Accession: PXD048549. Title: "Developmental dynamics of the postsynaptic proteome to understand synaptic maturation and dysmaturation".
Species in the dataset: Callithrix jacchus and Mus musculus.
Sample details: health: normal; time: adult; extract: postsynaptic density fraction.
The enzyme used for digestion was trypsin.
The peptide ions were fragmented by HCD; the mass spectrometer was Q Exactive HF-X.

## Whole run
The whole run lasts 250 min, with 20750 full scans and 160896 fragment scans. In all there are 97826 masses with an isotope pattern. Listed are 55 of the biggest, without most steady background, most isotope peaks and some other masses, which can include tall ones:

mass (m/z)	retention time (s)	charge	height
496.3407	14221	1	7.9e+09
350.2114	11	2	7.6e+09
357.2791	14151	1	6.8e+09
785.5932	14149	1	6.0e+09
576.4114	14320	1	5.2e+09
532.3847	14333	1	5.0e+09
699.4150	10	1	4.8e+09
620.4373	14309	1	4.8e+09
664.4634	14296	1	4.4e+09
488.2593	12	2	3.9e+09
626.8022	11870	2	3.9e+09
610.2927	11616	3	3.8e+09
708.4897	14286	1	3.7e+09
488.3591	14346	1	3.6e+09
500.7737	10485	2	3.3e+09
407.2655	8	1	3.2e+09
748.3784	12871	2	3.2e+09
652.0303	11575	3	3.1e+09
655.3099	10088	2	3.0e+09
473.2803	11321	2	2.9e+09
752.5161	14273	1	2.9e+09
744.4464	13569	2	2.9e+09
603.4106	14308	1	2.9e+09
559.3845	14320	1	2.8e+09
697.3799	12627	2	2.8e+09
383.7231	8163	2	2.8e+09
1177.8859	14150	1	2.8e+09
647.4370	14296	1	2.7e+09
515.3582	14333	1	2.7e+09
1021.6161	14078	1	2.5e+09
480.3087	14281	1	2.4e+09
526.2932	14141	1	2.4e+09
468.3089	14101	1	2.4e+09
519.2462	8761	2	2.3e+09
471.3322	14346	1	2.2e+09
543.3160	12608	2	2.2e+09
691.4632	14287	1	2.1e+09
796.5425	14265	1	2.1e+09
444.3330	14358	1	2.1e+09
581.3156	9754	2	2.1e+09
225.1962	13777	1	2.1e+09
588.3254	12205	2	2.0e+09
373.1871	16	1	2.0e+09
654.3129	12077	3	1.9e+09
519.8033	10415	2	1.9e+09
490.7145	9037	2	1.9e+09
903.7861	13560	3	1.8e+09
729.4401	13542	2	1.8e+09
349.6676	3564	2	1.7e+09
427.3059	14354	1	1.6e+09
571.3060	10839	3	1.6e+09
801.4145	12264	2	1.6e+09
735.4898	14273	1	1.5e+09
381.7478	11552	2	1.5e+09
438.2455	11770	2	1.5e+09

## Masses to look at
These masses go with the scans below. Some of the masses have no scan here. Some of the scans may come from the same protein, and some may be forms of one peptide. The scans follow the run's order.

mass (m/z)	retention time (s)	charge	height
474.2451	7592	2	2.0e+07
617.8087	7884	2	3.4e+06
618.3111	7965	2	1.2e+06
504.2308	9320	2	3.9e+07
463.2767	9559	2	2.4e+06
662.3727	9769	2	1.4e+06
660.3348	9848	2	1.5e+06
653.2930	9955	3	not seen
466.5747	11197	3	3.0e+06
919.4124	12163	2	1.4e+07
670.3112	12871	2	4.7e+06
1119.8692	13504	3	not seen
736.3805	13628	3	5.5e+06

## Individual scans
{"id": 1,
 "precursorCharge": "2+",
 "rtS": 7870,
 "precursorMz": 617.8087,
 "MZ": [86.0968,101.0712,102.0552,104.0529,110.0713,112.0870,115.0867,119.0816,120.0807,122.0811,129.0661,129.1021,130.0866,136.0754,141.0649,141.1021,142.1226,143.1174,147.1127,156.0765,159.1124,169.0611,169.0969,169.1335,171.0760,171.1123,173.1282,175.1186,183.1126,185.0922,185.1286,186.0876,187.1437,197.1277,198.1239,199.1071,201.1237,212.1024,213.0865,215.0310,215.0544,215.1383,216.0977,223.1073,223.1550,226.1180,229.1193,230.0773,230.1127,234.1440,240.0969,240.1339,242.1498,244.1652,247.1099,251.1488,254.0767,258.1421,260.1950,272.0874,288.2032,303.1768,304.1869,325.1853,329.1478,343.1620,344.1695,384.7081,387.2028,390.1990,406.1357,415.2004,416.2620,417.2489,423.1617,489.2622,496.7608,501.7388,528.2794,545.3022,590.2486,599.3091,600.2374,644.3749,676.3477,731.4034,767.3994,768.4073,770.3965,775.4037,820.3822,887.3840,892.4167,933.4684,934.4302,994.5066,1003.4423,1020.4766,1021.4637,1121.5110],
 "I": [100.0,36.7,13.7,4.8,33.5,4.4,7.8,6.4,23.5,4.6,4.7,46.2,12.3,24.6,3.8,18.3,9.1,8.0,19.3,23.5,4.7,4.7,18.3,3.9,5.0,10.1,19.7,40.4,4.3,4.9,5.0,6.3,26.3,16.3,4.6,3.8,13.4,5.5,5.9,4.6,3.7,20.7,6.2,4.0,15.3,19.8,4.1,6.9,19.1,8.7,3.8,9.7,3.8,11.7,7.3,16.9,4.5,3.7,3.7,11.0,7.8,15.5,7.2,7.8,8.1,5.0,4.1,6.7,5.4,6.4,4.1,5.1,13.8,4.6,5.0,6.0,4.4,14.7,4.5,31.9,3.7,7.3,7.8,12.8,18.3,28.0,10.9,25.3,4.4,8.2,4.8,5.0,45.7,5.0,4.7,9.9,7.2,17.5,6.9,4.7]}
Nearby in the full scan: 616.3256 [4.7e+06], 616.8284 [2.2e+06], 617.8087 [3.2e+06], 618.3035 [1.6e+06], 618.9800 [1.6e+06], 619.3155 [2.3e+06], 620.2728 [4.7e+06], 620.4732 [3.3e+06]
Peak labels: {"L/I immonium": 86.0968, "Q immonium": 101.0712, "E immonium": 102.0552, "R-NH3 immonium": 112.0870, "y1": 175.1186, "a2": 187.1437, "b2-H2O": 197.1277, "b2": 215.1383, "y2": 303.1768, "b3-H2O": 325.1853, "y3": 416.2620, "y8-H2O++": 501.7388, "y4-NH3": 528.2794, "y4": 545.3022, "y5": 644.3749, "y6": 731.4034, "y7": 892.4167, "y8-NH3": 1003.4423, "y8": 1020.4766}
Proposed sequence: ITQC[+58.0055]SVEIQR
How sure: very high
Protein: Syntaxin-7 (STX7, A0A8I3W441)

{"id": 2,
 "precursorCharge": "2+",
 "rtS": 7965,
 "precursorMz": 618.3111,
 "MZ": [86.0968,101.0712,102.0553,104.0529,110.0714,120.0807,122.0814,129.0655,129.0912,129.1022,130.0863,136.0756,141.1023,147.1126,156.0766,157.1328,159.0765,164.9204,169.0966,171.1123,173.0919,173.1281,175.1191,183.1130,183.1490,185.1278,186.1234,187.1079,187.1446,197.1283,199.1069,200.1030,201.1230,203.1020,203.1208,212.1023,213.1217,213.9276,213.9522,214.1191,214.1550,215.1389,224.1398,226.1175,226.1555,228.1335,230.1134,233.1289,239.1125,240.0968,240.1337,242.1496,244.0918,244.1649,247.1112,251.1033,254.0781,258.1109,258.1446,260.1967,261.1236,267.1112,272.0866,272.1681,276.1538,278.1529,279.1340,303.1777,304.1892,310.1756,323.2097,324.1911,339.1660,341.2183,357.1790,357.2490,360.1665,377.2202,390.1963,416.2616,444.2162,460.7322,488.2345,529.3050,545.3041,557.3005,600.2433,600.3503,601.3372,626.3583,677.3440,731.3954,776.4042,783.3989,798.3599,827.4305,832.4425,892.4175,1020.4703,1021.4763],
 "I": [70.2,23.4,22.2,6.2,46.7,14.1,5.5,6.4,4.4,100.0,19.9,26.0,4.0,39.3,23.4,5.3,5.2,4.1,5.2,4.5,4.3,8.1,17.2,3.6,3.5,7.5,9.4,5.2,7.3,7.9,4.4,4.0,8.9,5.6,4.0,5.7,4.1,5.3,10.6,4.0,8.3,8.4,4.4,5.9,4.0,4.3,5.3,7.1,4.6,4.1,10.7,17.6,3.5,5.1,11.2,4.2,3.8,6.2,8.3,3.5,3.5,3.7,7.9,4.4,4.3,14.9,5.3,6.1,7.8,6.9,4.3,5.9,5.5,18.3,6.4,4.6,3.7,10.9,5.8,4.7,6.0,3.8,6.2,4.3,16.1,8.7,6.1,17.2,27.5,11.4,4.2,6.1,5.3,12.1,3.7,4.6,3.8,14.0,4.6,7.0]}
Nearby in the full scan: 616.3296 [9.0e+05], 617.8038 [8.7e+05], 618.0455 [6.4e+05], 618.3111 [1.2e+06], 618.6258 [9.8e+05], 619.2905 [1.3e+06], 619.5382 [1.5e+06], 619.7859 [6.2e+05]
Peak labels: {"L/I immonium": 86.0968, "Q immonium": 101.0712, "E immonium": 102.0553, "y1": 175.1191, "a2": 187.1446, "b2-H2O": 197.1283, "b2": 215.1389, "y2": 303.1777, "y3": 416.2616, "y4": 545.3041, "y5-H2O": 626.3583, "y7": 892.4175, "y8": 1020.4703, "y8 isotope": 1021.4763}
Proposed sequence: ITQC[+58.0055]SVEIQR via the M+1 peak
How sure: high
Protein: Syntaxin-7 (STX7, A0A8I3W441)

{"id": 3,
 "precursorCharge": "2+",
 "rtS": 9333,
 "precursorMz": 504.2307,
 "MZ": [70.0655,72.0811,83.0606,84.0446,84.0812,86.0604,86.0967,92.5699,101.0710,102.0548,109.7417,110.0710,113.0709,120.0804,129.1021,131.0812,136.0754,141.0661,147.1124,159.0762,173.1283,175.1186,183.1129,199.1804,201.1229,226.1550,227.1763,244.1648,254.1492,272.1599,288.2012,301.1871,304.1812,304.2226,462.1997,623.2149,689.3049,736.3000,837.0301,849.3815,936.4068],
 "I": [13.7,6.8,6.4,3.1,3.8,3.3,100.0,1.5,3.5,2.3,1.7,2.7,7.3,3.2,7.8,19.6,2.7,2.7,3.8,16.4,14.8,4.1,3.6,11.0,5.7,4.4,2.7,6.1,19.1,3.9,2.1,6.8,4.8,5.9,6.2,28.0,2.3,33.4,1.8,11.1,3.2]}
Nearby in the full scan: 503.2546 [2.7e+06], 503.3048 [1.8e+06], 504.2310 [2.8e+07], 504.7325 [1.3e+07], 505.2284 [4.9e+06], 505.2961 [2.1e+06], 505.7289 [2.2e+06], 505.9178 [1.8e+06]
Peak labels: {"P immonium": 70.0655, "K-NH3 immonium": 84.0812, "L/I immonium": 86.0967, "y1-H2O": 129.1021, "a2": 131.0812, "b2-H2O": 141.0661, "y1": 147.1124, "b2": 159.0762, "SL-CO internal": 173.1283, "SL-H2O internal": 183.1129, "LL-CO internal": 199.1804, "SL internal": 201.1229, "y2-H2O": 226.1550, "LL internal": 227.1763, "y2": 244.1648, "b3-H2O": 254.1492, "b3": 272.1599, "y3": 301.1871, "y4": 462.1997, "y5": 623.2149, "y6": 736.3000, "y7": 849.3815, "y8": 936.4068}
Proposed sequence: ASLLC[+58.0055]C[+58.0055]GPK
How sure: very high
Protein: Ribonuclease kappa (Rnasek, Q8K3C0, Mus musculus)

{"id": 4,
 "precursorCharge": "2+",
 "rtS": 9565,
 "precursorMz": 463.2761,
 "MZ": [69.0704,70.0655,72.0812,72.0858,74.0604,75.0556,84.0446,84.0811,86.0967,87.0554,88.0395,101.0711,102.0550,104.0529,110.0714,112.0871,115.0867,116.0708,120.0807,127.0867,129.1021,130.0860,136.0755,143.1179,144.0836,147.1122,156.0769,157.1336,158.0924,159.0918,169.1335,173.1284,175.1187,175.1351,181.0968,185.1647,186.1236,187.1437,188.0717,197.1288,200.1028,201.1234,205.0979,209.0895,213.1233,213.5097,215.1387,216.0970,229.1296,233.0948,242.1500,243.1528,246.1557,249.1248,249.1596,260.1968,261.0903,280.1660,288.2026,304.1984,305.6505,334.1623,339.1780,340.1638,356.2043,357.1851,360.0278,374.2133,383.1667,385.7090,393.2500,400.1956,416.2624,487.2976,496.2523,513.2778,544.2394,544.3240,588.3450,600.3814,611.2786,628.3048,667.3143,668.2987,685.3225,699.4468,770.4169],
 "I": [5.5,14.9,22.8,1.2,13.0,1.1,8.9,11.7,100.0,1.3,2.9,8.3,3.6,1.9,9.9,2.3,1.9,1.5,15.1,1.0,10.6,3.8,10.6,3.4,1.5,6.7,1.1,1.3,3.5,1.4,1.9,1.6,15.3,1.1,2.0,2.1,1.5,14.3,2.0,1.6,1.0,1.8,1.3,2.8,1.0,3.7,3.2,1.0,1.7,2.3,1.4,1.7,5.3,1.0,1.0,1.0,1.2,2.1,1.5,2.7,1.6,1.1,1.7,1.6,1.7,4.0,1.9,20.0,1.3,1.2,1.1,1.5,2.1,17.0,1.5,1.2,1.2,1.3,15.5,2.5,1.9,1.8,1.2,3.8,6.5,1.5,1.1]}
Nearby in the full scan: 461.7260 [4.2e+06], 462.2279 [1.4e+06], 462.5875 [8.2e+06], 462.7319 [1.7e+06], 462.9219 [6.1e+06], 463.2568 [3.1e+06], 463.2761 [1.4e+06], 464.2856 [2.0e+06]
Peak labels: {"P immonium": 70.0655, "V immonium": 72.0812, "E-H2O immonium": 84.0446, "L/I immonium": 86.0967, "Q immonium": 101.0711, "a1": 102.0550, "R-NH3 immonium": 112.0871, "y1-NH3": 158.0924, "PV-CO internal": 169.1335, "y1": 175.1187, "PV internal": 197.1288, "AQ internal": 200.1028, "b2-H2O": 209.0895, "QL internal": 242.1500, "y2": 288.2026, "y3": 416.2624, "y4": 487.2976, "y5": 600.3814, "y6": 699.4468}
Proposed sequence: EPVLAQLR
How sure: high
Protein: Enhancer of mRNA-decapping protein 4 (EDC4, A0A5K1UHY1)

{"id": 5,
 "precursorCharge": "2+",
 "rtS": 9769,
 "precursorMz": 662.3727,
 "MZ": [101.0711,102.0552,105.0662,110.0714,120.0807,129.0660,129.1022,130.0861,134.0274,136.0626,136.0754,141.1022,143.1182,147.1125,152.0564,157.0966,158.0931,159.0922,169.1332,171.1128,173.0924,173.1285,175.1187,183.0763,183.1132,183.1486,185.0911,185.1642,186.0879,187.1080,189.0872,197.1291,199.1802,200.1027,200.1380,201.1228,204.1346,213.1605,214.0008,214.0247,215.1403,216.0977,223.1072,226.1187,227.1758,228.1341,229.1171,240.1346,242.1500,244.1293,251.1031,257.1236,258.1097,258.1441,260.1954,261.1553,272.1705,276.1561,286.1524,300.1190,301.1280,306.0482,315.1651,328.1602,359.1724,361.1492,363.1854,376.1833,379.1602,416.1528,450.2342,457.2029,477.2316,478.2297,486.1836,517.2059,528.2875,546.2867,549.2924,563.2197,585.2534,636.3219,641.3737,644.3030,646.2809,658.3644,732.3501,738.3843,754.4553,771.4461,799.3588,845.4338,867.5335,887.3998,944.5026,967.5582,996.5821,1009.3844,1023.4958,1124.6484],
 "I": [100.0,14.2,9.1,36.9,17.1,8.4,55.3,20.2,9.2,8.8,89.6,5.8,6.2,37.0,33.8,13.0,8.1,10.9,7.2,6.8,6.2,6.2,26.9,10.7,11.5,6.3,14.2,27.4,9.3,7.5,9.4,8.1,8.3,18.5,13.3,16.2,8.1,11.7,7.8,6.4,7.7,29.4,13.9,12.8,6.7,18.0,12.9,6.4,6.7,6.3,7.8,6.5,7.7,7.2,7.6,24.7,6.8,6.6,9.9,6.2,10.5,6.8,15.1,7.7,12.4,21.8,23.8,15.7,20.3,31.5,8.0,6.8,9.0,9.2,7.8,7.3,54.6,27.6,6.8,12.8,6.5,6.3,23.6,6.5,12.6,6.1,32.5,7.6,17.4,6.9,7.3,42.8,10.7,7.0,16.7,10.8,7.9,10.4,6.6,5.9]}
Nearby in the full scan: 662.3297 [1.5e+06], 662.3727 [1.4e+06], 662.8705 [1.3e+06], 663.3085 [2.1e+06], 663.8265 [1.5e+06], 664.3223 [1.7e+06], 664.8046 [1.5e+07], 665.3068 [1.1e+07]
Peak labels: {"Q immonium": 101.0711, "E immonium": 102.0552, "y1-NH3": 158.0931, "y1": 175.1187, "b2-NH3": 183.0763, "b2": 200.1027, "y2-NH3": 286.1524, "b3": 328.1602, "b4": 457.2029, "y4": 528.2875, "y5": 641.3737, "y6": 754.4553, "y7": 867.5335, "y8": 996.5821, "y9": 1124.6484}
Proposed sequence: AQQELLLPQQR
How sure: high
Protein: Protein transport protein sec16 (SEC16A, A0A8I3X4S3)

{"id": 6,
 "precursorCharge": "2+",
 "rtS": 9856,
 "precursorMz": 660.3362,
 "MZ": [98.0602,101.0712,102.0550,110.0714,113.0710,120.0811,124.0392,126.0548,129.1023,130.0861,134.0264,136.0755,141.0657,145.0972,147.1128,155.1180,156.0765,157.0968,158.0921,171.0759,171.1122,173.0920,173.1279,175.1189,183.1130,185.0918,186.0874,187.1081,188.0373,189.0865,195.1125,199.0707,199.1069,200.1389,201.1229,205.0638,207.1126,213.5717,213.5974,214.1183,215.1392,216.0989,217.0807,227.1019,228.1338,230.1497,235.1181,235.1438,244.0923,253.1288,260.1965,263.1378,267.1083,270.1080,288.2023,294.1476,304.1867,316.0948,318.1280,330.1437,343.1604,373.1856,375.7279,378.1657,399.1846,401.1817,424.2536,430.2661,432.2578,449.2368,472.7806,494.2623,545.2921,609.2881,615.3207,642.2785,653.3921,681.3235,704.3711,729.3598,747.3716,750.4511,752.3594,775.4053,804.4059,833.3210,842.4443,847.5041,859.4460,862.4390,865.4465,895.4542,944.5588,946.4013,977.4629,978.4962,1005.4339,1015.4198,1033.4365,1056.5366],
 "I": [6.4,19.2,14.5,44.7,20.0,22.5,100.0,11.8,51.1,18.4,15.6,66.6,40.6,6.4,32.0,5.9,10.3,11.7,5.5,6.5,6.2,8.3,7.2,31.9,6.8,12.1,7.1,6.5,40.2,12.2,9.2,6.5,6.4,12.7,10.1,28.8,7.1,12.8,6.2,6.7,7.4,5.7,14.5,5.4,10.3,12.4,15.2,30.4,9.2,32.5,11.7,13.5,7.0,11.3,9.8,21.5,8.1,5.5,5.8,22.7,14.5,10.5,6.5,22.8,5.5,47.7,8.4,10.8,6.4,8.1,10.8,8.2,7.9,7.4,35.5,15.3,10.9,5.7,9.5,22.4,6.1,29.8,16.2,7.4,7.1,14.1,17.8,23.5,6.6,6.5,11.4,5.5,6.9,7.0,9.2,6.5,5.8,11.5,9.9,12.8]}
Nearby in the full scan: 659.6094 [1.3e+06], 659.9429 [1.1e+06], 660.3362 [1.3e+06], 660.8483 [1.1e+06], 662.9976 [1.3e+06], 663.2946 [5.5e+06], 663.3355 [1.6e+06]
Peak labels: {"Q immonium": 101.0712, "Y immonium": 136.0755, "y1-NH3": 158.0921, "y1": 175.1189, "a2": 235.1438, "b2": 263.1378, "b3": 378.1657, "y6": 615.3207, "y7": 729.3598, "y8": 842.4443, "y10": 1056.5366}
Proposed sequence: YVDVLNPSGAQR via the M+1 peak
How sure: moderate
Protein: Protein transport protein sec16 (SEC16A, A0A8I3X4S3), if the peptide is right

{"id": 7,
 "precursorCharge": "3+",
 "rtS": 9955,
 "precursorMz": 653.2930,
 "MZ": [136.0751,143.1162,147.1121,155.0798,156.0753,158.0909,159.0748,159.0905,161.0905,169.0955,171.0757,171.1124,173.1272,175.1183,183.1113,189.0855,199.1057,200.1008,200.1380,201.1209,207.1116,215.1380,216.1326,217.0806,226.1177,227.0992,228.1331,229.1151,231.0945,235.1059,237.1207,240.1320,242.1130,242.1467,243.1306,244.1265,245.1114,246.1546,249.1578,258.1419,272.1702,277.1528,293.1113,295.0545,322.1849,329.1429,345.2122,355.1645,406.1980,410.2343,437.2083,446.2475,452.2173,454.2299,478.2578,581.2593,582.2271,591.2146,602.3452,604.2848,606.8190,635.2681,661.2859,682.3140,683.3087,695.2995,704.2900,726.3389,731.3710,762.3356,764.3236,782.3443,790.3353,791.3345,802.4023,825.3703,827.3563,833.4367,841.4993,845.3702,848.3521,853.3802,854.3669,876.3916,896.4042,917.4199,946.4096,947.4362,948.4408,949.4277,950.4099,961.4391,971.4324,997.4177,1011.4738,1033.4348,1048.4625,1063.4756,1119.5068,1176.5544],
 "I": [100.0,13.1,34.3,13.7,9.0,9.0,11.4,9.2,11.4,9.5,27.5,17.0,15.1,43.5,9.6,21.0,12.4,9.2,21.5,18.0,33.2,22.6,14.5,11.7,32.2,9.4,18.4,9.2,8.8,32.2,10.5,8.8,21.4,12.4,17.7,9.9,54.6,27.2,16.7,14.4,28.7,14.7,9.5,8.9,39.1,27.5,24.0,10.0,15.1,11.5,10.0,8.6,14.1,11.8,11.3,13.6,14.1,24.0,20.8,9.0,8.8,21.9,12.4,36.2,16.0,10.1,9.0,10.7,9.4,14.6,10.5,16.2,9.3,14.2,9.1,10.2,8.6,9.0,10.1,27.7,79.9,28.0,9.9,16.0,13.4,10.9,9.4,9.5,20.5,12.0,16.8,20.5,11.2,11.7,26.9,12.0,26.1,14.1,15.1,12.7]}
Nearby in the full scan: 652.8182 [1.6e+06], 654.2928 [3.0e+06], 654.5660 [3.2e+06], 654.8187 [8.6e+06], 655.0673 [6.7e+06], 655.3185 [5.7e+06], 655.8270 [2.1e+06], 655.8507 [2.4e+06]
Peak labels: {"Y immonium": 136.0751, "y1-NH3": 158.0909, "y1": 175.1183, "y3": 452.2173, "y4": 581.2593, "y5": 682.3140, "b5": 695.2995, "b6-H2O": 764.3236, "b6": 782.3443, "y6-H2O": 827.3563, "y6": 845.3702, "b7": 853.3802, "y7": 946.4096, "y8": 1033.4348}
Proposed sequence: YRPYDSAASTYTENYR via the M+1 peak
How sure: very high
Protein: Protein transport protein sec16 (SEC16A, A0A8I3X4S3)

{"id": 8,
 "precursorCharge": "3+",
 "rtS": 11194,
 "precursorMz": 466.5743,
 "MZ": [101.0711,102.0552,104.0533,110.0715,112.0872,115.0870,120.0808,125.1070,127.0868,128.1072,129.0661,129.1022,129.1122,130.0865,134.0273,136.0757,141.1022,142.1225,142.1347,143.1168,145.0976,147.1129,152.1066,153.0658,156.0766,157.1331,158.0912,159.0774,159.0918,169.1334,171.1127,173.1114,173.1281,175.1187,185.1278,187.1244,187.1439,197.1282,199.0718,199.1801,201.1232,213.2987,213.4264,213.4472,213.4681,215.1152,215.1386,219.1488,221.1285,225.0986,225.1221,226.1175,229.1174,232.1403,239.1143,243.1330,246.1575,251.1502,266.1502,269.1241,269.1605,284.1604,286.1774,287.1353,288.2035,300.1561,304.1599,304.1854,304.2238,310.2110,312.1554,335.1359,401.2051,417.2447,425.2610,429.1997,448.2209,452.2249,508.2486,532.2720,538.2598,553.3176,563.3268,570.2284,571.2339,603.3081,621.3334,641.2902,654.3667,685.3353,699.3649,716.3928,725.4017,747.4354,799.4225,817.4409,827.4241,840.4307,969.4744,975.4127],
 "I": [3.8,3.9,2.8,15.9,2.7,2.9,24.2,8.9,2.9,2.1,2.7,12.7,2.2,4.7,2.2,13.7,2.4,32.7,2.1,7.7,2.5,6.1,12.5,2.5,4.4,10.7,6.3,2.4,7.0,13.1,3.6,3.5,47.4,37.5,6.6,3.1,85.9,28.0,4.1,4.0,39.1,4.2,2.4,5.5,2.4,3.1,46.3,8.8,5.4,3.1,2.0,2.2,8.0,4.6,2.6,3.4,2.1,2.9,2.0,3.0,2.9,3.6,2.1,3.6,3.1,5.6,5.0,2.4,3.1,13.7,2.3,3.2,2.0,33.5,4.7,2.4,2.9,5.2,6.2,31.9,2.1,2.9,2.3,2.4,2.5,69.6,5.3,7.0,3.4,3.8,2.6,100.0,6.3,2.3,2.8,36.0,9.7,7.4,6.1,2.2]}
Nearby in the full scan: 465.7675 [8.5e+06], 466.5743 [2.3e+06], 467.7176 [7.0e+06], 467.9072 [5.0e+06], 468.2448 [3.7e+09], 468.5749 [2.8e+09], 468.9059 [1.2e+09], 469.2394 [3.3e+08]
Peak labels: {"Q immonium": 101.0711, "E immonium": 102.0552, "H immonium": 110.0715, "R-NH3 immonium": 112.0872, "R immonium": 129.1122, "y1-NH3": 158.0912, "a2": 173.1281, "y1": 175.1187, "b2": 201.1232, "y2": 288.2035, "y3": 425.2610, "y4": 553.3176, "y5": 654.3667, "y6": 725.4017, "y7": 840.4307, "y8": 969.4744}
Proposed sequence: SIDIEDATQHLR
How sure: high
Protein: Enhancer of mRNA-decapping protein 4 (EDC4, A0A5K1UHY1)

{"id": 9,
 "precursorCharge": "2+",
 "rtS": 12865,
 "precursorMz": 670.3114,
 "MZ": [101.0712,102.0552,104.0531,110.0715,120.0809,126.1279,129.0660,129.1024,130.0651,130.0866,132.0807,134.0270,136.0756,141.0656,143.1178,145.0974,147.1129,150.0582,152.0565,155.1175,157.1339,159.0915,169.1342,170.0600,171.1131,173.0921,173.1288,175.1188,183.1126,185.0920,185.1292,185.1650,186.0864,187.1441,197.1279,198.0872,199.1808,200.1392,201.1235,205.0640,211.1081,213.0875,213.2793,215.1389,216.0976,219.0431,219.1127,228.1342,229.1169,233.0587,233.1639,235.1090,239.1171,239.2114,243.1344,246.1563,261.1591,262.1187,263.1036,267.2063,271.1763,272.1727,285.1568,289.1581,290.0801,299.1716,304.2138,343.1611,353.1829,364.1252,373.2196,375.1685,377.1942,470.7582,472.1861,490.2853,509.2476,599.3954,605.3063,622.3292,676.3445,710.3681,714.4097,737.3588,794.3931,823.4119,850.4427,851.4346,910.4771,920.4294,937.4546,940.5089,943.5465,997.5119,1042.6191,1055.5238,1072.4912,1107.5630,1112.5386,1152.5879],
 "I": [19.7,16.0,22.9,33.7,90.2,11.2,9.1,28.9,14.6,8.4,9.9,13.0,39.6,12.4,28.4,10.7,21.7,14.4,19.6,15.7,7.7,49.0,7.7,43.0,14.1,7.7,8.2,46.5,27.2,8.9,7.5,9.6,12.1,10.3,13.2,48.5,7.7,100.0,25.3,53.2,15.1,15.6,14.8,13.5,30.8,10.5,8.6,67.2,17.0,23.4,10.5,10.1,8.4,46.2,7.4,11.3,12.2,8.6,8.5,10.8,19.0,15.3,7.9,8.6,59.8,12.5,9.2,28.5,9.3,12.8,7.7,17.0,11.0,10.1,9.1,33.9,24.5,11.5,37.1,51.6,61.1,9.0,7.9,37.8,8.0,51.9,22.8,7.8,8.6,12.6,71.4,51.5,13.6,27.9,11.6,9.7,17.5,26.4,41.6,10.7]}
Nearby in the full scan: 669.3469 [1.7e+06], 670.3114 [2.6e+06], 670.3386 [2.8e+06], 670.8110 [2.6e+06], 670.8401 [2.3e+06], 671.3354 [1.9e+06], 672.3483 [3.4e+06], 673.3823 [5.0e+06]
Peak labels: {"M immonium": 104.0531, "F immonium": 120.0809, "y1": 175.1188, "a2": 205.0640, "b2": 233.0587, "y2": 246.1563, "GLN internal": 285.1568, "b3": 290.0801, "y3": 377.1942, "y4": 490.2853, "y5": 605.3063, "y6": 676.3445, "y7": 823.4119, "y8-NH3": 920.4294, "y8": 937.4546, "y10": 1107.5630}
Proposed sequence: AC[+58.0055]GLNFADLMAR
How sure: very high
Protein: Synaptic vesicle membrane protein VAT-1 homolog (VAT1, F7F7U5)
Probable second peptide in the scan: NLDFLDLGYNR, charge 2, m/z 670.34; its peaks: b2 228.1342, b3 343.1611, y4 509.2476, y5 622.3292, y6 737.3588, y7 850.4427, y8 997.5119, y9 1112.5386

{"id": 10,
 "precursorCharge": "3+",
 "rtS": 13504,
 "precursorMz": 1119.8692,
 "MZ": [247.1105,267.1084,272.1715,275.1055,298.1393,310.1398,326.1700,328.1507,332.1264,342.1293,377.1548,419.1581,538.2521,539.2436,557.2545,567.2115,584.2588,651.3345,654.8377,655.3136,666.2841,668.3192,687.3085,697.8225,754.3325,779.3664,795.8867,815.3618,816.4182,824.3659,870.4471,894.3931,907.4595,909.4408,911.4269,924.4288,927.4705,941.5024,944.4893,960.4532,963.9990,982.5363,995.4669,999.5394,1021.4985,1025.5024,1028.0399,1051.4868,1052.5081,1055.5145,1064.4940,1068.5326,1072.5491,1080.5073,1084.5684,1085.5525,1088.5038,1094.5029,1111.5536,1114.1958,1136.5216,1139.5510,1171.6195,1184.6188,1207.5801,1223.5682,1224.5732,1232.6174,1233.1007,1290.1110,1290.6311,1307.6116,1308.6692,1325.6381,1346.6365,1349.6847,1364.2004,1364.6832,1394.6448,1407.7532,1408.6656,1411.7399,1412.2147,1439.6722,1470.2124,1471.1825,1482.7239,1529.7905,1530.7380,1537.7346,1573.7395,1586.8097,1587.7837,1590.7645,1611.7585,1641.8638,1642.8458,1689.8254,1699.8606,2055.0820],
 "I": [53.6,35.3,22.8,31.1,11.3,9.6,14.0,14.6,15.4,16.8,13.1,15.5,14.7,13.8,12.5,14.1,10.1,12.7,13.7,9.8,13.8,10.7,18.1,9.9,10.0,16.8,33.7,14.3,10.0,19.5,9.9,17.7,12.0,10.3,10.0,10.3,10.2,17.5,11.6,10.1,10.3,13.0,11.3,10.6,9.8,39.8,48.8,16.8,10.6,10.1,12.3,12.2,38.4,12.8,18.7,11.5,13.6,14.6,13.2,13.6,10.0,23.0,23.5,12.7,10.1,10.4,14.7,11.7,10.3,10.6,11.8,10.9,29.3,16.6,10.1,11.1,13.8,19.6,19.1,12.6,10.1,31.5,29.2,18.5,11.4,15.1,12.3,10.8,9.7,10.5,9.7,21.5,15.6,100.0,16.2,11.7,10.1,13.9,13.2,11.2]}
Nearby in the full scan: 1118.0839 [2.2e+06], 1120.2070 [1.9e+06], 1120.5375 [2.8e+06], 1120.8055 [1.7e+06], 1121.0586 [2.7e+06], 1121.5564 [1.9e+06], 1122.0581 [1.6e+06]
Peak labels: {"b2": 267.1084, "b5-H2O++": 275.1055, "b3-H2O": 377.1548, "b10-NH3++": 539.2436, "b5": 567.2115, "y11++": 654.8377, "b6": 666.2841, "b7": 779.3664, "y7": 816.4182, "b8": 894.3931, "b17++": 911.4269, "y8-NH3": 927.4705, "y8": 944.4893, "y9-NH3": 1055.5145, "y9": 1072.5491, "b10": 1094.5029, "parent-NH3+++": 1114.1958, "y10": 1171.6195, "b22++": 1207.5801, "b11": 1223.5682, "b11 isotope": 1224.5732, "y22++": 1232.6174, "y23++": 1290.1110, "y11": 1308.6692, "y12": 1407.7532, "y28-NH3++": 1537.7346}
Proposed sequence: HEQGDVIDSIEANVENAEVHVQQANQQLSR
How sure: high
Protein: Syntaxin-7 (STX7, A0A8I3W441)

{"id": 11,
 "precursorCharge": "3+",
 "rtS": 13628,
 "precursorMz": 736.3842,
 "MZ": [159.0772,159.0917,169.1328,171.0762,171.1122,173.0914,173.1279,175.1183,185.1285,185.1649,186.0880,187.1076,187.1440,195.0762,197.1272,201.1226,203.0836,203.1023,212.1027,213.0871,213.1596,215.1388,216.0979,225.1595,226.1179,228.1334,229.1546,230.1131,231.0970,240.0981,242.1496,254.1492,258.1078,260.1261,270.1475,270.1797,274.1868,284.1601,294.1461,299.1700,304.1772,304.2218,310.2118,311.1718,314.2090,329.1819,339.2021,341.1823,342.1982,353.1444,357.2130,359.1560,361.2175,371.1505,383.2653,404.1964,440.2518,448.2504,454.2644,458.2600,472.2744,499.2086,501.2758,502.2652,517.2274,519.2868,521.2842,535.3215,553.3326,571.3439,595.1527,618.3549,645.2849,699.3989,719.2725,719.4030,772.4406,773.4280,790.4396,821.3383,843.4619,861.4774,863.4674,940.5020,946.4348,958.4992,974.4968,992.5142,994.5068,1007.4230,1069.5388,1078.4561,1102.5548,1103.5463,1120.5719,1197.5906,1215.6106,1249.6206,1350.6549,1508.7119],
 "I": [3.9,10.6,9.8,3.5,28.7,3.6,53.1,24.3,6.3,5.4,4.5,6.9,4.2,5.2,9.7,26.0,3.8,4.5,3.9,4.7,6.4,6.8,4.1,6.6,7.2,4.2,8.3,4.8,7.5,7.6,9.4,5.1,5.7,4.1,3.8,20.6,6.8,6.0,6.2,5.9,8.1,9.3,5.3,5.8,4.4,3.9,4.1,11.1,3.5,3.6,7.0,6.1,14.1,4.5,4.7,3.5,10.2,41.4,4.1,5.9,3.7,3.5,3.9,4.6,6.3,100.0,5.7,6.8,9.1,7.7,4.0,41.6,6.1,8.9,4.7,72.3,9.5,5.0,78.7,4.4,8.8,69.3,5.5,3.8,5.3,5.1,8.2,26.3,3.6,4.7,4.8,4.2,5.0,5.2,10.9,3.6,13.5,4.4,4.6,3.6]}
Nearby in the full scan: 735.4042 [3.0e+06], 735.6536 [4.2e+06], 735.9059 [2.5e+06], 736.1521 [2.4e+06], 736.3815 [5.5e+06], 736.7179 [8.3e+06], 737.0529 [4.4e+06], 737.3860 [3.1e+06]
Peak labels: {"SA internal": 159.0772, "b2": 171.1122, "AT internal": 173.0914, "TV-CO internal": 173.1279, "y1": 175.1183, "LV-CO internal": 185.1649, "VS internal": 187.1076, "TL-CO internal": 187.1440, "TL-H2O internal": 197.1272, "TV internal": 201.1226, "MA internal": 203.0836, "TE-CO internal": 203.1023, "TE-H2O internal": 213.0871, "LV internal": 213.1596, "TL internal": 215.1388, "QS internal": 216.0979, "EQ-CO internal": 230.1131, "TE internal": 231.0970, "EQ-H2O internal": 240.0981, "LQ internal": 242.1496, "EQ internal": 258.1078, "b3": 270.1797, "y2": 274.1868, "LQS-H2O internal": 311.1718, "LQS internal": 329.1819, "b4-H2O": 339.2021, "b4": 357.2130, "TEQ internal": 359.1560, "y3": 361.2175, "b5-H2O": 440.2518, "y4": 448.2504, "b5": 458.2600, "y5-H2O": 501.2758, "y5-NH3": 502.2652, "y5": 519.2868, "b6-H2O": 553.3326, "b6": 571.3439, "y6": 618.3549, "b7": 699.3989, "y7": 719.4030, "y8": 790.4396, "y9-H2O": 843.4619, "y9": 861.4774, "b10-H2O": 940.5020, "y10-H2O": 974.4968, "y10": 992.5142, "b11-H2O": 1069.5388, "y11-H2O": 1102.5548, "y11-NH3": 1103.5463, "y11": 1120.5719, "b12": 1215.6106, "y12": 1249.6206, "y13": 1350.6549}
Proposed sequence: GLVSTLQSATEQMAATVASSVR
How sure: very high
Protein: Enhancer of mRNA-decapping protein 4 (EDC4, A0A5K1UHY1)

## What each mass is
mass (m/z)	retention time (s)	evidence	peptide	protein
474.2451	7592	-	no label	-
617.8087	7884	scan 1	ITQC[+58.0055]SVEIQR	STX7
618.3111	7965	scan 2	ITQC[+58.0055]SVEIQR via the M+1 peak	STX7
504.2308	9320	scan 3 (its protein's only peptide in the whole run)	ASLLC[+58.0055]C[+58.0055]GPK	Rnasek (rests on one peptide)
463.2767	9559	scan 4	EPVLAQLR	EDC4
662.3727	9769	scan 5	AQQELLLPQQR	SEC16A
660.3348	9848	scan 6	YVDVLNPSGAQR via the M+1 peak (uncertain)	SEC16A, if the peptide is right
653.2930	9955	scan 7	YRPYDSAASTYTENYR via the M+1 peak	SEC16A
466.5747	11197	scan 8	SIDIEDATQHLR	EDC4
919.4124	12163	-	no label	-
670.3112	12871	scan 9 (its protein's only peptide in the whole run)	AC[+58.0055]GLNFADLMAR	VAT1 (rests on one peptide)
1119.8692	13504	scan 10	HEQGDVIDSIEANVENAEVHVQQANQQLSR	STX7
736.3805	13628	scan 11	GLVSTLQSATEQMAATVASSVR	EDC4

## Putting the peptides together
- Scans 1, 2 and 10: 2 peptides of Syntaxin-7 (STX7, A0A8I3W441). These scans cover residues 25-34 and 197-226 of its 295 residues.
- Scans 4, 8 and 11: 3 peptides of Enhancer of mRNA-decapping protein 4 (EDC4, A0A5K1UHY1). These scans cover residues 6-17 and 1174-1203 of its 1407 residues.
- Scans 5 and 7: 2 peptides of Protein transport protein sec16 (SEC16A, A0A8I3X4S3). These scans cover residues 1087-1097 and 1229-1244 of its 2344 residues. Scan 6 may belong here too.